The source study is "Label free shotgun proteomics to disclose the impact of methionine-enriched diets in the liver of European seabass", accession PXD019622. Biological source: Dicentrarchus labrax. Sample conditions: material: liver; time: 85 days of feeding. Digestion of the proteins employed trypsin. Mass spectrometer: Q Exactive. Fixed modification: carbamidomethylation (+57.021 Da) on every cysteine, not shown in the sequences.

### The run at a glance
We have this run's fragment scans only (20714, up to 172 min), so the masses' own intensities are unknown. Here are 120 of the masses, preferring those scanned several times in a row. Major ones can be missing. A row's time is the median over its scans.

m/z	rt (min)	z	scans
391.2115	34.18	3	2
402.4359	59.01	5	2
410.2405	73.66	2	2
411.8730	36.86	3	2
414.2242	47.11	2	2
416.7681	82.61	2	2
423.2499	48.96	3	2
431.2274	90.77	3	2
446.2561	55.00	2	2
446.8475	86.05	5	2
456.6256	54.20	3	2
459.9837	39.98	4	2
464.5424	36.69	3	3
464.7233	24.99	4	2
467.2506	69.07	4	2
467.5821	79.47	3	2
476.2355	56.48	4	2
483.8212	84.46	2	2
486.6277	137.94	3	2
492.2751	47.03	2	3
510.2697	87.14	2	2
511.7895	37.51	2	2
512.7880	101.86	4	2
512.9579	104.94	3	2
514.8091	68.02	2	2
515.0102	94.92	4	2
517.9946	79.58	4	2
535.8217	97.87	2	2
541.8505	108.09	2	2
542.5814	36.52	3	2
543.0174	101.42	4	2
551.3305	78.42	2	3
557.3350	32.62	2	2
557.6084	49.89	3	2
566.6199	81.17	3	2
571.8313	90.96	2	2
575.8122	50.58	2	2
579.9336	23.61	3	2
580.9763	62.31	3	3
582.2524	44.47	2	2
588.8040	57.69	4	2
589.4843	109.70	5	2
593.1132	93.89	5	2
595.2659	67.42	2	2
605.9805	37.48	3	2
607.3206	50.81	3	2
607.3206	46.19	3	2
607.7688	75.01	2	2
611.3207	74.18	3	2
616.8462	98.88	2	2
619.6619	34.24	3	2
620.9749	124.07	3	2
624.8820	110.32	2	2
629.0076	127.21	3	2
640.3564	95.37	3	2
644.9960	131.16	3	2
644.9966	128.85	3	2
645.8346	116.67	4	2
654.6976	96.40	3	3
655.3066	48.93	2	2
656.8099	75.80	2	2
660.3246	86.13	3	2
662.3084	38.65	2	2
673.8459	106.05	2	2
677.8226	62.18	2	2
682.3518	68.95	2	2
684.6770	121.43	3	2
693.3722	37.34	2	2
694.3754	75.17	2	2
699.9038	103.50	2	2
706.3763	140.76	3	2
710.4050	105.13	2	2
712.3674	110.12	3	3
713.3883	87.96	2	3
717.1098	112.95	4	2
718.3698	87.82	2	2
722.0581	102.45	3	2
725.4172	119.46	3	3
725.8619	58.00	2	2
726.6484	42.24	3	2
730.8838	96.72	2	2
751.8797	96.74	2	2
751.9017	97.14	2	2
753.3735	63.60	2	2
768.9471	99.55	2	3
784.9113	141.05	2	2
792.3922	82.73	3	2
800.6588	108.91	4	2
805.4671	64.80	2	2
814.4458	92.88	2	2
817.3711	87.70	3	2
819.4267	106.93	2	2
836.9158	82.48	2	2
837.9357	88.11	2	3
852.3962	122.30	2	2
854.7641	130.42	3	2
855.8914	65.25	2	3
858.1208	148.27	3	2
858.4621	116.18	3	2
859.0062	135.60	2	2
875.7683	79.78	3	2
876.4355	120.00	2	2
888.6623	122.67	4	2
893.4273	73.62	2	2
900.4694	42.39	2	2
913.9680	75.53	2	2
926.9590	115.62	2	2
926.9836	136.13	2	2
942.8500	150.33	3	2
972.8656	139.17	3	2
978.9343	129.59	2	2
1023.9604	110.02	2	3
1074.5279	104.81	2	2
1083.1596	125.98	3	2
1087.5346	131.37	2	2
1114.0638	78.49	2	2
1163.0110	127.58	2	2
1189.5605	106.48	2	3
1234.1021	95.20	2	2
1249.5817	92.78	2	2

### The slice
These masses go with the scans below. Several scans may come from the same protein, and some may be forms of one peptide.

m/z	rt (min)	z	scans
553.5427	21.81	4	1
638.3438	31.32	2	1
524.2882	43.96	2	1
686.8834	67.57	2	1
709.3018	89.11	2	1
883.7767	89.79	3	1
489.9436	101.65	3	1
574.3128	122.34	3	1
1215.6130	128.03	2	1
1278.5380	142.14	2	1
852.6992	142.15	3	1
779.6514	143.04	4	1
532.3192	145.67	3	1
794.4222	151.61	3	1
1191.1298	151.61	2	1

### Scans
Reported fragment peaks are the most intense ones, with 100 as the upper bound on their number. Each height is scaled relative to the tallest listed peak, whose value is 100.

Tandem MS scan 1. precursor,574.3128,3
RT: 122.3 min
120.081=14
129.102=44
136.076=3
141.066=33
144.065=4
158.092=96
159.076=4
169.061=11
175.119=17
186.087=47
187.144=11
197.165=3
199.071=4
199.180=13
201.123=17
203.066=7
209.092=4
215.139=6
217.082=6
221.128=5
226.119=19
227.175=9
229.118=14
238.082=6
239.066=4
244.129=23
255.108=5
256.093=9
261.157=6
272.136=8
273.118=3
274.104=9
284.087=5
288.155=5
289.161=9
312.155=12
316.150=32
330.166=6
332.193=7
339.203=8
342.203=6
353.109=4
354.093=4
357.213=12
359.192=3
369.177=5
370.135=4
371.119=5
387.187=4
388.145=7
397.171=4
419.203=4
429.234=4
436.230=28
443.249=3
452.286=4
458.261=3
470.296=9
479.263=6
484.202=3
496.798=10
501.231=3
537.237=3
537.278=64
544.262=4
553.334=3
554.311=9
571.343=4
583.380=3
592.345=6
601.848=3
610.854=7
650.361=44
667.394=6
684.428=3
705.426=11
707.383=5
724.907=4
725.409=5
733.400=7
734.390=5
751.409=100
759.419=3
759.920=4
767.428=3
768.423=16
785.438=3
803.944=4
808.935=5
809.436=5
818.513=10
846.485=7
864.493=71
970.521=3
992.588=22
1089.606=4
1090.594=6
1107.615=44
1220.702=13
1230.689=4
Ranked matches:
1. NASDIIDKLTLTFNR [99%]
Labelled peaks: F immonium 120.081; AS-H2O internal 141.066; a2 158.092; AS internal 159.076; b2-NH3 169.061; y1 175.119; b2 186.087; LT-CO internal 187.144; II-CO internal 199.180; DI-CO internal 201.123; SD internal 203.066; LT internal 215.139; II internal 227.175; DI internal 229.118; DK internal 244.129; b3-H2O 255.108; b3-NH3 256.093; y2-NH3 272.136; b3 273.118; ASD internal 274.104; y2 289.161; SDI internal 316.150; DII internal 342.203; IDK internal 357.213; b4-H2O 370.135; b4-NH3 371.119; ASDI internal 387.187; b4 388.145; y3-NH3 419.203; SDII internal 429.234; y3 436.230; DKLT internal 458.261; IIDK internal 470.296; b5-NH3 484.202; y8^2 496.798; b5 501.231; y4 537.278; y9^2 554.311; y10-H2O^2 601.848; y10^2 610.854; y5 650.361; y11^2 667.394; y12^2 724.907; y12^2 13C 725.409; y6-H2O 733.400; y6 751.409; y13-H2O^2 759.419; y13-H2O^2 13C 759.920; y13^2 768.423; y14^2 803.944; y7-H2O 846.485; y7 864.493; b9 970.521; y8 992.588; y9-H2O 1089.606; y9-NH3 1090.594; y9 1107.615; y10 1220.702
Probably co-isolated: DTIILIFANK [z=2] - b2 217.082; y2 261.157; b3 330.166; y3 332.193; b4 443.249; y4 479.263; y5 592.345; y6 705.426; y7 818.513

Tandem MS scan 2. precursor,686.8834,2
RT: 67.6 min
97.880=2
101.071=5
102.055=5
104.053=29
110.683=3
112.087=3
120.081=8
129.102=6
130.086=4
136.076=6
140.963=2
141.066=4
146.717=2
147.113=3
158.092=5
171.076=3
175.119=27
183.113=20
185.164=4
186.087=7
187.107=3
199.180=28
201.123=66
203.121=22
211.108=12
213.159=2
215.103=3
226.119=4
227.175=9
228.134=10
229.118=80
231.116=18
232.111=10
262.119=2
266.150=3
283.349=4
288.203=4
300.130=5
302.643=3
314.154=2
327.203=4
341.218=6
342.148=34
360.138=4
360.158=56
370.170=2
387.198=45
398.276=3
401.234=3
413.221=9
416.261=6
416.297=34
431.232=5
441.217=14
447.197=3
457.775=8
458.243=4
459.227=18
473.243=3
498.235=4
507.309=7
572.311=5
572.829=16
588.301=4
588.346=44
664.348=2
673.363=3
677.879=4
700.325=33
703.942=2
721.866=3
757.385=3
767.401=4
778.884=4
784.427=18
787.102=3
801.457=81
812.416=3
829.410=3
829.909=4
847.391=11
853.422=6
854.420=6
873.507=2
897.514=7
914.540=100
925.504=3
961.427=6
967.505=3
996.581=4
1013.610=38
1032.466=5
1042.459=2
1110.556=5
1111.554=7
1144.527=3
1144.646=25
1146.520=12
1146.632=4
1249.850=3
Ranked matches:
1. EVMVINVGDKLR [99%]
Labelled peaks: a1 102.055; M immonium 104.053; R-NH3 immonium 112.087; y1-NH3 158.092; y1 175.119; VI-CO internal 185.164; a2 201.123; VM-CO internal 203.121; b2-H2O 211.108; VI internal 213.159; IN internal 228.134; b2 229.118; VM internal 231.116; y2 288.203; VIN internal 327.203; b3-H2O 342.148; b3 360.158; y7^2 401.234; y3 416.297; a4 431.232; b4-H2O 441.217; y8^2 457.775; MVIN internal 458.243; b4 459.227; y9^2 507.309; b5 572.311; y10^2 572.829; y5 588.346; prec-H2O^2 677.879; y7-NH3 784.427; y7 801.457; y8-NH3 897.514; y8 914.540; y9-NH3 996.581; y9 1013.610; y10 1144.646
Probably co-isolated: LINANFPTDPDR [z=2] - b2 227.175; b3 341.218; y3 387.198; b6 673.363; y6 700.325; y7 847.391; y10 1146.520

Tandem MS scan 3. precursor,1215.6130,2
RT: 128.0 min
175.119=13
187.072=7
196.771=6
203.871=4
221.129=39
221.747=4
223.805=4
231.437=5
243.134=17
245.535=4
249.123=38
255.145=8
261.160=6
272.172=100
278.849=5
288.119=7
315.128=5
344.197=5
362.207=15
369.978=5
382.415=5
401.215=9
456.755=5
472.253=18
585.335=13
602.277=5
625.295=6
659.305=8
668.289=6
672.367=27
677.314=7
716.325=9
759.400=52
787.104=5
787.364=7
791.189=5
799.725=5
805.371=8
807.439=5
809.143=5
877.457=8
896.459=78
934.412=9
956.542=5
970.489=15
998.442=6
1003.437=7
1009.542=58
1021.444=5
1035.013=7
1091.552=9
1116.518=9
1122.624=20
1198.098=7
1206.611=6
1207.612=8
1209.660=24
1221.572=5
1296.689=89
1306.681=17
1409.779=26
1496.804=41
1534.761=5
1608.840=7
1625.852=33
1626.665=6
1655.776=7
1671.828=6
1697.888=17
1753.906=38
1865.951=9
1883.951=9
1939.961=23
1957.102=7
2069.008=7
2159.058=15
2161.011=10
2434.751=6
Ranked matches:
1. TFLEGEGAESISSIIHSSLAEPR [99%]
Labelled peaks: y1 175.119; EG internal 187.072; a2 221.129; LE internal 243.134; b2 249.123; y2-NH3 255.145; FL internal 261.160; y2 272.172; AES internal 288.119; GEGA internal 315.128; b3-H2O 344.197; b3 362.207; y3 401.215; y4 472.253; y5 585.335; b6-H2O 659.305; y6 672.367; b6 677.314; b7-H2O 716.325; y7 759.400; b8-H2O 787.364; b8 805.371; y17^2 877.457; y8 896.459; b9 934.412; y19^2 970.489; b10-H2O 1003.437; y9 1009.542; b10 1021.444; y20^2 1035.013; y21^2 1091.552; b11-H2O 1116.518; y10 1122.624; prec-H2O^2 1206.611; y11 1209.660; b12 1221.572; y12 1296.689; y13 1409.779; y14 1496.804; b15 1534.761; y15 1625.852; b16 1671.828; y17 1753.906; y19 1939.961; y20 2069.008; b21 2159.058

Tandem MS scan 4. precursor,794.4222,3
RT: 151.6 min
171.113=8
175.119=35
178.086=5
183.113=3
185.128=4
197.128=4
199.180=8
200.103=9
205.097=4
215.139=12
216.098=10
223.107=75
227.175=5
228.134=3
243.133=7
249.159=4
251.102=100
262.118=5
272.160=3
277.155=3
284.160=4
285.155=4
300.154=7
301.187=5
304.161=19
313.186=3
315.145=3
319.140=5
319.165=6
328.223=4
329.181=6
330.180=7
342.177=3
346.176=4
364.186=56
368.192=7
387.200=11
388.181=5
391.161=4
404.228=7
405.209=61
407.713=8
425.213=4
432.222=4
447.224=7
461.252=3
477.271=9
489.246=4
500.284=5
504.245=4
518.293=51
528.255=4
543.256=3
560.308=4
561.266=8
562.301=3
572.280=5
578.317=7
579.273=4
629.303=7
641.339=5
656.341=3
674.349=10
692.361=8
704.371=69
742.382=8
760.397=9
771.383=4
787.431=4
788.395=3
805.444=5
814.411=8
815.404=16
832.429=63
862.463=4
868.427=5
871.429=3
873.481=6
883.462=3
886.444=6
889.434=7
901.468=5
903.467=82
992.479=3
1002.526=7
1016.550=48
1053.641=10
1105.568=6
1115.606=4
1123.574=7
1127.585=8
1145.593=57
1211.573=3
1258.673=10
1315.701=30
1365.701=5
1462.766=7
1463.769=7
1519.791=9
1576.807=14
Ranked matches:
1. SYIITGGLGGFGLELAQWLTER [99%]
Labelled peaks: GL internal 171.113; y1 175.119; LA internal 185.128; IT-H2O internal 197.128; II-CO internal 199.180; AQ internal 200.103; GF internal 205.097; IT internal 215.139; TGG internal 216.098; a2 223.107; II internal 227.175; GGL internal 228.134; LE internal 243.133; YI-CO internal 249.159; b2 251.102; GGF internal 262.118; ITG internal 272.160; YI internal 277.155; GGLG internal 285.155; GLE internal 300.154; y2 304.161; LAQ internal 313.186; QW internal 315.145; GGFG internal 319.140; IIT internal 328.223; ITGG internal 329.181; b3-H2O 346.176; b3 364.186; y3-H2O 387.200; y3-NH3 388.181; y3 405.209; y6-H2O^2 407.713; FGLE internal 447.224; b4 477.271; y4-H2O 500.284; y4 518.293; b5-H2O 560.308; b5 578.317; b7-H2O 674.349; b7 692.361; y5 704.371; y13^2 760.397; b8-H2O 787.431; b8 805.444; y6-NH3 815.404; y6 832.429; b9 862.463; y7-NH3 886.444; b10-H2O 901.468; y7 903.467; y8 1016.550; b12-H2O 1105.568; b12 1123.574; y9-H2O 1127.585; y9 1145.593; y10 1258.673; y11 1315.701; b14 1365.701; y12 1462.766; y12 13C 1463.769; y13 1519.791; y14 1576.807

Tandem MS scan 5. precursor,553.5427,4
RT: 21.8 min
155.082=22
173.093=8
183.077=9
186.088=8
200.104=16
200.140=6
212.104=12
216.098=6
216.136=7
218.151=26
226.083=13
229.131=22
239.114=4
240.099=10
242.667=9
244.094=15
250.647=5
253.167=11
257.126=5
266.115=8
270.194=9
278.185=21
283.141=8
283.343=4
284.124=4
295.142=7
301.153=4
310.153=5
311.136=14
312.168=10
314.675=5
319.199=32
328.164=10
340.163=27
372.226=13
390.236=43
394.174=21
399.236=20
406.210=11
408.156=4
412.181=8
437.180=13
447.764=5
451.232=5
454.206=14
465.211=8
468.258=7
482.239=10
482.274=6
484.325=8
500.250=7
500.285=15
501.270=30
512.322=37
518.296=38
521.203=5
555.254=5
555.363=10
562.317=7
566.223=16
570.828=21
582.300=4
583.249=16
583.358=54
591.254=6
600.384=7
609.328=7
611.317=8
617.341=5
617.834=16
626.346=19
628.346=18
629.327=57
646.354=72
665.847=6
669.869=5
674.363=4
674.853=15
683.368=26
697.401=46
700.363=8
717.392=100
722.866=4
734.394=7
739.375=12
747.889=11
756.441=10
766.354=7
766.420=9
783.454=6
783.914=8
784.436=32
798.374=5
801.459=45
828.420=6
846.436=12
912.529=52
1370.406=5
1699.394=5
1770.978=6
Ranked matches:
1. LRELANSKPGGQNEAQQATAK [99%]
Labelled peaks: PG internal 155.082; AT internal 173.093; AN internal 186.088; AQ internal 200.104; y2-H2O 200.140; PGG internal 212.104; NE-CO internal 216.098; SK internal 216.136; y2 218.151; NE-H2O internal 226.083; QQ-CO internal 229.131; NE internal 244.094; y5-H2O^2 250.647; b2-NH3 253.167; QQ internal 257.126; b2 270.194; QAT-H2O internal 283.141; QAT internal 301.153; y6-H2O^2 314.675; y3 319.199; AQQ internal 328.164; PGGQ internal 340.163; y4-H2O 372.226; y4 390.236; b3 399.236; b8-H2O^2 447.764; PGGQN internal 454.206; a4 484.325; y5-H2O 500.285; y5-NH3 501.270; b4 512.322; y5 518.296; a5 555.363; b11^2 562.317; PGGQNE internal 583.249; b5 583.358; b12-H2O^2 617.341; b12-NH3^2 617.834; b12^2 626.346; y6-H2O 628.346; y6-NH3 629.327; y6 646.354; b13-H2O^2 674.363; b13-NH3^2 674.853; b13^2 683.368; b6 697.401; y7-NH3 700.363; y7 717.392; b14-NH3^2 739.375; b14^2 747.889; a7 756.441; b7-H2O 766.420; b7 784.436; y8-H2O 828.420; y8 846.436; b8 912.529

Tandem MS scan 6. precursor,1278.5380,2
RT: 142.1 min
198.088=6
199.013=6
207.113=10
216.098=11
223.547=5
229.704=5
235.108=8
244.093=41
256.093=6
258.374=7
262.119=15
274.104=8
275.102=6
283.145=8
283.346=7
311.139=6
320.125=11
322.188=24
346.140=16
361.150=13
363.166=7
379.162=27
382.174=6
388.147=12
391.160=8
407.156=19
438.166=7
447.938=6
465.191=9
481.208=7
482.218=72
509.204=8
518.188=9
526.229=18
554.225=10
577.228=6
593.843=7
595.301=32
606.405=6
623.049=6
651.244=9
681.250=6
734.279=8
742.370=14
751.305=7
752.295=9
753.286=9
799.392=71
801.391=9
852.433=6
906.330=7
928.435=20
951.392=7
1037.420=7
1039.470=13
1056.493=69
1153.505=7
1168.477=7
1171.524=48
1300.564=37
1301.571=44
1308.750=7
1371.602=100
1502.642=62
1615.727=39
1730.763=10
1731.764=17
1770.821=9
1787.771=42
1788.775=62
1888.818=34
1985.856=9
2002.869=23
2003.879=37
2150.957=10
Ranked matches:
1. GDAYFNTGDLMAEDQEGFICFR [99%]
Labelled peaks: AY-CO internal 207.113; a3 216.098; AY internal 235.108; b3 244.093; TGD-H2O internal 256.093; FN internal 262.119; TGD internal 274.104; YF-CO internal 283.145; YF internal 311.139; y2 322.188; FNT internal 363.166; a4 379.162; AYF internal 382.174; NTGD internal 388.147; b4 407.156; y3-NH3 465.191; y3 482.218; a5 526.229; b5 554.225; y4 595.301; b6-NH3 651.244; y5 742.370; b7-H2O 751.305; b7-NH3 752.295; y6 799.392; y7 928.435; b10-NH3 1037.420; y8-NH3 1039.470; y8 1056.493; y9-H2O 1153.505; y9 1171.524; y10 1300.564; y10 13C 1301.571; y11 1371.602; y12 1502.642; y13 1615.727; y14 1730.763; y14 13C 1731.764; y15 1787.771; y15 13C 1788.775; y16 1888.818; y17 2002.869; y17 13C 2003.879

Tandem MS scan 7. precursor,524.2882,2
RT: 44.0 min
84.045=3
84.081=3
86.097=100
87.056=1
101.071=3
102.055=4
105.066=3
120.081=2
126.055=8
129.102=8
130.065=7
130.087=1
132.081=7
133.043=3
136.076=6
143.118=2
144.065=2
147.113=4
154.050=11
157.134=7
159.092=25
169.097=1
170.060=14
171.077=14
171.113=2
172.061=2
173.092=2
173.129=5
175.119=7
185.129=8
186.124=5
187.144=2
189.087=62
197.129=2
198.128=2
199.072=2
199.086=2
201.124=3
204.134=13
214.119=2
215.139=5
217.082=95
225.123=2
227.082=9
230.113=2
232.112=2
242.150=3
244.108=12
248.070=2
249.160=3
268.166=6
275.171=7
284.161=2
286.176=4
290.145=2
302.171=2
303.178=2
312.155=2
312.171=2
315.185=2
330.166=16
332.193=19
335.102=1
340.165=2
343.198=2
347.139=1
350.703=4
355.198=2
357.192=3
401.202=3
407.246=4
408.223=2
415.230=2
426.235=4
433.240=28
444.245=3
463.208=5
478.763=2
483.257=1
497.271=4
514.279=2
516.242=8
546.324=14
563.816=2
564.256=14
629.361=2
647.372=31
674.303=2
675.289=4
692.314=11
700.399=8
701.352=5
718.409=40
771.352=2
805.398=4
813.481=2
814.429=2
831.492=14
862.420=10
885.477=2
Ranked matches:
1. SEIATLTGAGK [99%]
Labelled peaks: E-H2O immonium 84.045; K-NH3 immonium 84.081; L/I immonium 86.097; E immonium 102.055; y1-H2O 129.102; y1-NH3 130.087; y1 147.113; IA-CO internal 157.134; AT internal 173.092; IA internal 185.129; y2-H2O 186.124; TL-CO internal 187.144; a2 189.087; TL-H2O internal 197.129; b2-H2O 199.072; y2 204.134; TL internal 215.139; b2 217.082; TGA internal 230.113; IAT-H2O internal 268.166; y3 275.171; IAT internal 286.176; a3 302.171; b3-H2O 312.155; y7-H2O^2 315.185; b3 330.166; y4 332.193; LTGA internal 343.198; y8-H2O^2 350.703; b4 401.202; y9-H2O^2 407.246; y5-H2O 415.230; y5 433.240; y6 546.324; y7-H2O 629.361; y7 647.372; y8-H2O 700.399; y8 718.409; y9-H2O 813.481; y9 831.492
Probably co-isolated: WGLQTCQR [z=2] - y1 175.119; b2 244.108; y2 303.178; b3 357.192; y3 463.208; y4 564.256; y5 692.314; y6 805.398; y7 862.420

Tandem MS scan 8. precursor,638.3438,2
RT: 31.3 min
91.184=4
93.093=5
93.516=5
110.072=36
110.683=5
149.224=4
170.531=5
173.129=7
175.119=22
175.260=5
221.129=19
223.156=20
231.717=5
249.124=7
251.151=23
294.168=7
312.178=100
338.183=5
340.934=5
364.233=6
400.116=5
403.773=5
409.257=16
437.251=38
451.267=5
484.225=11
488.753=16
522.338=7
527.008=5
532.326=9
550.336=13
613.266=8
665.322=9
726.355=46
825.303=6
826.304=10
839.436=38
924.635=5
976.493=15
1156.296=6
Ranked matches:
1. VSIHIIEGDHR [99%]
Labelled peaks: H immonium 110.072; y1 175.119; IH-CO internal 223.156; IH internal 251.151; y2-H2O 294.168; y2 312.178; SIH internal 338.183; IHI internal 364.233; a4 409.257; b4 437.251; SIHI internal 451.267; y4 484.225; y8^2 488.753; a5 522.338; b5-H2O 532.326; b5 550.336; y5 613.266; y6 726.355; y7 839.436; y8 976.493

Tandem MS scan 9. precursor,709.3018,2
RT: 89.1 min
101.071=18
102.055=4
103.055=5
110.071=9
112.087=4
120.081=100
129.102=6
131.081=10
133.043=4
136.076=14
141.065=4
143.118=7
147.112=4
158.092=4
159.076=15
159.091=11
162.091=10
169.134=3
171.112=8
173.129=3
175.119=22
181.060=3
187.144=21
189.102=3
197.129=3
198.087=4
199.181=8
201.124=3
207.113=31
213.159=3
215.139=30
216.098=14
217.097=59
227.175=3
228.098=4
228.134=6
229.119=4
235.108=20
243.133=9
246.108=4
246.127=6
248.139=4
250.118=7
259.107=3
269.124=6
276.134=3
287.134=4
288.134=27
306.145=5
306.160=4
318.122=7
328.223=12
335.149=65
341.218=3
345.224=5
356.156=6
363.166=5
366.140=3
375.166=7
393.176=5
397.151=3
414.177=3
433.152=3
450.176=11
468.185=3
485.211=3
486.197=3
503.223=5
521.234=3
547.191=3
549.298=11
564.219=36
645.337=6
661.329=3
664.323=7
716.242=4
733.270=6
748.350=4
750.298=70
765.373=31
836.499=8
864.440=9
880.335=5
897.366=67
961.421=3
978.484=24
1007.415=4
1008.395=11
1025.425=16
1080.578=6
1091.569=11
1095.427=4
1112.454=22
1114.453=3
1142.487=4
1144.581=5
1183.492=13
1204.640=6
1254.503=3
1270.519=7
Ranked matches:
1. FSASQFWNDCR [99%]
Labelled peaks: Q immonium 101.071; R-NH3 immonium 112.087; F immonium 120.081; SA-CO internal 131.081; C(cam) immonium 133.043; SA-H2O internal 141.065; y1-NH3 158.092; SA internal 159.076; W immonium 159.091; y1 175.119; SQ-H2O internal 198.087; a2 207.113; SQ internal 216.098; b2-H2O 217.097; SAS-H2O internal 228.098; b2 235.108; SAS internal 246.108; QF-CO internal 248.139; ASQ-H2O internal 269.124; QF internal 276.134; ASQ internal 287.134; b3-H2O 288.134; b3 306.145; y2-NH3 318.122; y2 335.149; SQF internal 363.166; b4-H2O 375.166; b4 393.176; y3-NH3 433.152; y3 450.176; b5-H2O 503.223; b5 521.234; y4-NH3 547.191; y4 564.219; y5-NH3 733.270; y5 750.298; y6-NH3 880.335; y6 897.366; y7-H2O 1007.415; y7-NH3 1008.395; y7 1025.425; y8-NH3 1095.427; y8 1112.454; y9 1183.492; y10 1270.519
Probably co-isolated: TLLLNVTDSSSIR [z=2] - b2 215.139; b3 328.223; y5 549.298; y6 664.323; y7 765.373; y8 864.440; y9 978.484; y10 1091.569

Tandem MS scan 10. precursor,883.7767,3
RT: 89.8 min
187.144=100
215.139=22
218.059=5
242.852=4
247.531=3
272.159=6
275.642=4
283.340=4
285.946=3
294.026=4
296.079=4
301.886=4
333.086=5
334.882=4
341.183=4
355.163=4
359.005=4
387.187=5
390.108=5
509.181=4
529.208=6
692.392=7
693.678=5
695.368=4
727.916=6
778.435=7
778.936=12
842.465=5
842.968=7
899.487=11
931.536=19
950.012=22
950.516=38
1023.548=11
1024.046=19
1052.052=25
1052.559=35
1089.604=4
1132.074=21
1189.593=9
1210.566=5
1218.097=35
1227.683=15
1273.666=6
Ranked matches:
1. TLGDCGFTNQTARPQAPATVGLAFR [99%]
Labelled peaks: a2 187.144; b2 215.139; CG internal 218.059; b3 272.159; GDC internal 333.086; APAT internal 341.183; b4 387.187; GDCG internal 390.108; b5-H2O 529.208; y13^2 692.392; y14^2 727.916; y15^2 778.435; y15^2 13C 778.936; y16^2 842.465; y16^2 13C 842.968; y17^2 899.487; y9 931.536; y18^2 950.012; y18^2 13C 950.516; y19^2 1023.548; y19^2 13C 1024.046; y20^2 1052.052; y20^2 13C 1052.559; y21^2 1132.074; y22^2 1189.593; y23^2 1218.097; y12 1227.683

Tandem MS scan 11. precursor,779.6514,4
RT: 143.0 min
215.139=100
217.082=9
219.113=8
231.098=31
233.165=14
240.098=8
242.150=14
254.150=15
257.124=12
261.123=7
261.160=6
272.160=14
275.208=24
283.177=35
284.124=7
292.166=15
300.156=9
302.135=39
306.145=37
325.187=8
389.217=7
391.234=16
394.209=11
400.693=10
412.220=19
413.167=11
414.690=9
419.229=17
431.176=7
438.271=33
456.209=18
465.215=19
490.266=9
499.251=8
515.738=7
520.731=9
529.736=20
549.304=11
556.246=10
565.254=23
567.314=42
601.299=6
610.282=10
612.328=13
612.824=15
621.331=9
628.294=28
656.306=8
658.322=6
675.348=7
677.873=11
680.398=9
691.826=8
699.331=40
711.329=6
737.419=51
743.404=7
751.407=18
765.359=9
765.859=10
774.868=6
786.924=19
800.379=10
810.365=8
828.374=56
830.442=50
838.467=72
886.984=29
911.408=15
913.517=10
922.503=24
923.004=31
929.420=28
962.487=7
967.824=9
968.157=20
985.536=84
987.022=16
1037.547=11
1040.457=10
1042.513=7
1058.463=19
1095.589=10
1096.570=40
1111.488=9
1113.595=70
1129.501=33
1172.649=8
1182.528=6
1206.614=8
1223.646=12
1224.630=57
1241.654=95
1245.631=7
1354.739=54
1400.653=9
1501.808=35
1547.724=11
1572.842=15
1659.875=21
Ranked matches:
1. LTPGKESEAETEALSAFIQQFTGIEYKK [99%]
Labelled peaks: b2 215.139; ES internal 217.082; AF internal 219.113; ET internal 231.098; FI-CO internal 233.165; IQ internal 242.150; ALS-H2O internal 254.150; QQ internal 257.124; FI internal 261.160; ALS internal 272.160; y2 275.208; PGK internal 283.177; AET-H2O internal 284.124; YK internal 292.166; GIE internal 300.156; AET internal 302.135; SAF internal 306.145; FIQ internal 389.217; PGKE internal 412.220; LSAF internal 419.229; EAET internal 431.176; y3 438.271; PGKES internal 499.251; y4-H2O 549.304; y4 567.314; y10-H2O^2 612.328; y10-NH3^2 612.824; y10^2 621.331; b12-NH3^2 628.294; y11^2 677.873; y5 680.398; y6 737.419; y12^2 751.407; y13^2 786.924; y14^2 830.442; y7 838.467; y15^2 886.984; y16^2 922.503; y16^2 13C 923.004; y26^3 967.824; y26^3 13C 968.157; y8 985.536; y17^2 987.022; y18^2 1037.547; b10 1042.513; y9-H2O 1095.589; y9-NH3 1096.570; y9 1113.595; y10-H2O 1223.646; y10-NH3 1224.630; y10 1241.654; y22^2 1245.631; y11 1354.739; y12 1501.808; y13 1572.842; y14 1659.875

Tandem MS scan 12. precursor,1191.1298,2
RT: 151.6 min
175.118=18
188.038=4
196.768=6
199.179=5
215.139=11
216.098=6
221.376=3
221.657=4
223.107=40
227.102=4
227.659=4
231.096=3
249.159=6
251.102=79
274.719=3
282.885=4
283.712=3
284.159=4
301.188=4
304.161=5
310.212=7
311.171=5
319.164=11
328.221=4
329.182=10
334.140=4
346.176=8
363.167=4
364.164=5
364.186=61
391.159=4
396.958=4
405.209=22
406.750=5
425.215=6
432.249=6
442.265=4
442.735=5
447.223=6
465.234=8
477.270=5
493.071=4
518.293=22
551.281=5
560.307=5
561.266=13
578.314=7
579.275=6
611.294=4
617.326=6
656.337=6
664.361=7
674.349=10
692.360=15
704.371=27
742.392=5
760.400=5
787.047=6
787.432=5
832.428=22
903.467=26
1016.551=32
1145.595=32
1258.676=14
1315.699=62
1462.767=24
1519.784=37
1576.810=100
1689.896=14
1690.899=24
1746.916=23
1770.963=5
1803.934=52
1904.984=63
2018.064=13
The same neutral mass as scan 4, at another charge and at about the same time. The peaks in common include that scan's y8, y9, y10, y11, y12, y13, y13^2 and y14.
Ranked matches:
1. SYIITGGLGGFGLELAQWLTER [99%]
Labelled peaks: y1 175.118; IT internal 215.139; TGG internal 216.098; a2 223.107; TE internal 231.096; b2 251.102; y2 304.161; IIT-H2O internal 310.212; IIT internal 328.221; ITGG internal 329.182; b3-H2O 346.176; b3 364.186; y3 405.209; FGLE internal 447.223; b4 477.270; y4 518.293; b5-H2O 560.307; b5 578.314; b6-H2O 617.326; a7 664.361; b7-H2O 674.349; b7 692.360; y5 704.371; y13^2 760.400; b8-H2O 787.432; y6 832.428; y7 903.467; y8 1016.551; y9 1145.595; y10 1258.676; y11 1315.699; y12 1462.767; y13 1519.784; y14 1576.810; y15 1689.896; y15 13C 1690.899; y16 1746.916; y17 1803.934; y18 1904.984; y19 2018.064

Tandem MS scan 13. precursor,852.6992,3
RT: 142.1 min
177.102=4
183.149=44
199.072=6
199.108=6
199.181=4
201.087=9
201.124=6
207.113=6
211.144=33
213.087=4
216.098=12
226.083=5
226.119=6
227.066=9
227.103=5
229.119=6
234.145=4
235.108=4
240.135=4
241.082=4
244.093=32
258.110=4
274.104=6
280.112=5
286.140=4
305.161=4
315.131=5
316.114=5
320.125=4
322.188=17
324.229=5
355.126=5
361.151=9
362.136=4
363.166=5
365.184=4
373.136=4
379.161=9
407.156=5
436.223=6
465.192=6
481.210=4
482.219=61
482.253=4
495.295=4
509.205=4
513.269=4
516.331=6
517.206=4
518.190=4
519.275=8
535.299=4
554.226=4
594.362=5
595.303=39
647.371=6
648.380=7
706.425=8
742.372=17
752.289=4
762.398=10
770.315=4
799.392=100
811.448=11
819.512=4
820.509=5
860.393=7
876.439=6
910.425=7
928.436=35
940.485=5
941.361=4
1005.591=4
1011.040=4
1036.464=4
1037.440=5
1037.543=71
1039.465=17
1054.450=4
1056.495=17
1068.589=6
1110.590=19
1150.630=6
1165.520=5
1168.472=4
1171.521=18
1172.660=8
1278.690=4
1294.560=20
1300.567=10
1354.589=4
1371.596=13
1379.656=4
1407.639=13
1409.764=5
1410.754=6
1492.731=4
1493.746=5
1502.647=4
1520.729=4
The same neutral mass as scan 6, in a different charge state and at about the same time. Recurring here: scan 6's y5, y6, y7, y8, y9, y10, y11 and y12.
Ranked matches:
1. GDAYFNTGDLMAEDQEGFICFR [99%]
Labelled peaks: AE internal 201.087; DL-CO internal 201.124; AY-CO internal 207.113; a3 216.098; b3-H2O 226.083; DL internal 229.119; AY internal 235.108; b3 244.093; QE internal 258.110; TGD internal 274.104; GDL internal 286.140; y2-NH3 305.161; QEG internal 315.131; AED internal 316.114; y2 322.188; EDQ-H2O internal 355.126; FNT internal 363.166; EDQ internal 373.136; a4 379.161; b4 407.156; y3-NH3 465.192; y3 482.219; b5 554.226; y4 595.303; y5 742.372; b7-NH3 752.289; y6 799.392; y7-H2O 910.425; y7 928.436; b9 941.361; y8-NH3 1039.465; b10 1054.450; y8 1056.495; b11-NH3 1168.472; y9 1171.521; y10 1300.567; y11 1371.596; y12 1502.647

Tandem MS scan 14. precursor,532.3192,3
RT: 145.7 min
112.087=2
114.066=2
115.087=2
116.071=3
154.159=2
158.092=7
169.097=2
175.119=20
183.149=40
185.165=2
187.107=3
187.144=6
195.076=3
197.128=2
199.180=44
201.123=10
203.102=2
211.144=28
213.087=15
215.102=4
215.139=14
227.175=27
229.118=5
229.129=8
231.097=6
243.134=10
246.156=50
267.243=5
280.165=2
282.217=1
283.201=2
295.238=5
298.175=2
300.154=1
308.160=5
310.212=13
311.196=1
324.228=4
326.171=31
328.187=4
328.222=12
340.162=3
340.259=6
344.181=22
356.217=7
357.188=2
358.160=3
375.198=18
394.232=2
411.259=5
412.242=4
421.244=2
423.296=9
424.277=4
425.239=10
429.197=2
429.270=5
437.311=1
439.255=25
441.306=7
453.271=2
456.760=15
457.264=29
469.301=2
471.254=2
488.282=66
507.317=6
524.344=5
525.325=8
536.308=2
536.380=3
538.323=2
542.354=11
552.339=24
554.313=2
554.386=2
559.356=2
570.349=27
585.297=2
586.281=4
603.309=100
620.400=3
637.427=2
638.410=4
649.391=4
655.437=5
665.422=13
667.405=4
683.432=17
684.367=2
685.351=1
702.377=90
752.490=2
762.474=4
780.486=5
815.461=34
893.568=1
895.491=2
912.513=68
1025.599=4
Ranked matches:
1. LLETLLPLVDLEAR [99%]
Labelled peaks: R-NH3 immonium 112.087; y1-NH3 158.092; y1 175.119; LP-CO internal 183.149; VD-CO internal 187.107; TL-CO internal 187.144; TL-H2O internal 197.128; a2 199.180; DL-CO internal 201.123; ET-CO internal 203.102; LP internal 211.144; ET-H2O internal 213.087; VD internal 215.102; TL internal 215.139; b2 227.175; DL internal 229.118; y2-NH3 229.129; ET internal 231.097; LE internal 243.134; y2 246.156; PLV internal 310.212; LLP internal 324.228; LET-H2O internal 326.171; LVD internal 328.187; a3 328.222; LET internal 344.181; b3 356.217; y3-H2O 357.188; DLE internal 358.160; y3 375.198; LPLV internal 423.296; PLVD internal 425.239; DLEA internal 429.197; a4 429.270; LLPL internal 437.311; b4-H2O 439.255; y8^2 456.760; b4 457.264; y4-NH3 471.254; y4 488.282; PLVDL internal 538.323; a5 542.354; b5-H2O 552.339; b5 570.349; y5-H2O 585.297; y5-NH3 586.281; y5 603.309; a6 655.437; b6-H2O 665.422; b6 683.432; y6-H2O 684.367; y6-NH3 685.351; y6 702.377; a7 752.490; b7-H2O 762.474; b7 780.486; y7 815.461; b8 893.568; y8-NH3 895.491; y8 912.513; y9 1025.599

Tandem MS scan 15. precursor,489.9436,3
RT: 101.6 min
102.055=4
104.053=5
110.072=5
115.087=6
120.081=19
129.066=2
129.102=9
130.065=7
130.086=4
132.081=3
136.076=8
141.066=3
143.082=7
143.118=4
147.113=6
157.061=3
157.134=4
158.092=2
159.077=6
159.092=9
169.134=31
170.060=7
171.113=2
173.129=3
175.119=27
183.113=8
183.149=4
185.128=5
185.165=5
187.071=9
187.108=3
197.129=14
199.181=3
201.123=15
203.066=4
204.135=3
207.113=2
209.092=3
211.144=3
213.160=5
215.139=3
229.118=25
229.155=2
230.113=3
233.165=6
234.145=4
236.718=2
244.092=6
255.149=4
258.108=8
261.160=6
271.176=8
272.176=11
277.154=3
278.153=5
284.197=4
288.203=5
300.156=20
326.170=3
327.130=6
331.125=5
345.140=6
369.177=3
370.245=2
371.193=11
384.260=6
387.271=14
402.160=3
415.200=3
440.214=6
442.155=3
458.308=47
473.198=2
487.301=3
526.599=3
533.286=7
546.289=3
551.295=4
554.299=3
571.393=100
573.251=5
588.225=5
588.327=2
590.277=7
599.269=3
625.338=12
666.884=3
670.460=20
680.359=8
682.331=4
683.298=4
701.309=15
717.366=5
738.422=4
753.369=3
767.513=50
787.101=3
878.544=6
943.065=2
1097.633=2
Ranked matches:
1. IDAASDQPVLAVLR [99%]
Labelled peaks: AA-CO internal 115.087; AS-H2O internal 141.066; AA internal 143.082; AV-CO internal 143.118; LA-CO internal 157.134; y1-NH3 158.092; AS internal 159.077; PV-CO internal 169.134; AV internal 171.113; y1 175.119; LA internal 185.128; VL-CO internal 185.165; DA internal 187.071; PV internal 197.129; a2 201.123; SD internal 203.066; VL internal 213.160; b2 229.118; AAS internal 230.113; DQ internal 244.092; DAA internal 258.108; y2-NH3 271.176; VLA internal 284.197; y2 288.203; b3 300.156; SDQ internal 331.125; DAAS internal 345.140; y3-NH3 370.245; b4 371.193; y7^2 384.260; y3 387.271; ASDQ internal 402.160; b5-H2O 440.214; y4 458.308; y5 571.393; b6 573.251; y6 670.460; b7-H2O 683.298; b7 701.309; y7 767.513; y8-NH3 878.544; y10 1097.633

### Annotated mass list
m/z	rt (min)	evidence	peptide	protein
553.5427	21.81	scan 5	LRELANSKPGGQNEAQQATAK	Fatty acid synthase (A0A8C4H7B7)
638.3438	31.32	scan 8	VSIHIIEGDHR	Fatty acid synthase (A0A8C4H7B7)
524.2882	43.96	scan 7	SEIATLTGAGK	atp5f1c
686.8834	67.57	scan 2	EVMVINVGDKLR	atp5f1c
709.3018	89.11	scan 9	FSASQFWNDCR	long-chain-fatty-acid--CoA ligase (A0A8P4GLC7)
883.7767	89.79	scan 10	TLGDCGFTNQTARPQAPATVGLAFR	TCEB2
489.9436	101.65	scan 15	IDAASDQPVLAVLR	long-chain-fatty-acid--CoA ligase (A0A8P4GLC7)
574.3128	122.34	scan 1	NASDIIDKLTLTFNR	atp5f1c
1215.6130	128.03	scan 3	TFLEGEGAESISSIIHSSLAEPR	Fatty acid synthase (A0A8C4H7B7)
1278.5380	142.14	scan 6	GDAYFNTGDLMAEDQEGFICFR	long-chain-fatty-acid--CoA ligase (A0A8P4GLC7)
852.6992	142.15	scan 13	GDAYFNTGDLMAEDQEGFICFR	long-chain-fatty-acid--CoA ligase (A0A8P4GLC7)
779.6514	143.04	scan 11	LTPGKESEAETEALSAFIQQFTGIEYKK	Fatty acid synthase (A0A8C4H7B7)
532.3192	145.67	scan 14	LLETLLPLVDLEAR	Fatty acid synthase (A0A8C4H7B7)
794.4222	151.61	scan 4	SYIITGGLGGFGLELAQWLTER	Fatty acid synthase (A0A8C4H7B7)
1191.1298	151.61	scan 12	SYIITGGLGGFGLELAQWLTER	Fatty acid synthase (A0A8C4H7B7)

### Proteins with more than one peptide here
- Scans 1, 2 and 7: 3 peptides of ATP synthase subunit gamma (atp5f1c, A0A8C4IM61). These scans cover residues 112-134 and 259-273 of its 294 residues.
- Scans 3, 4, 5, 8, 11, 12 and 14: 6 peptides of Fatty acid synthase (A0A8C4H7B7). These scans cover residues 1917-1938, 2218-2238, 2383-2424 and 2500-2533 of its 2539 residues.
- Scans 6, 9, 13 and 15: 3 peptides of long-chain-fatty-acid--CoA ligase (A0A8P4GLC7). These scans cover residues 214-227, 308-318 and 466-487 of its 629 residues.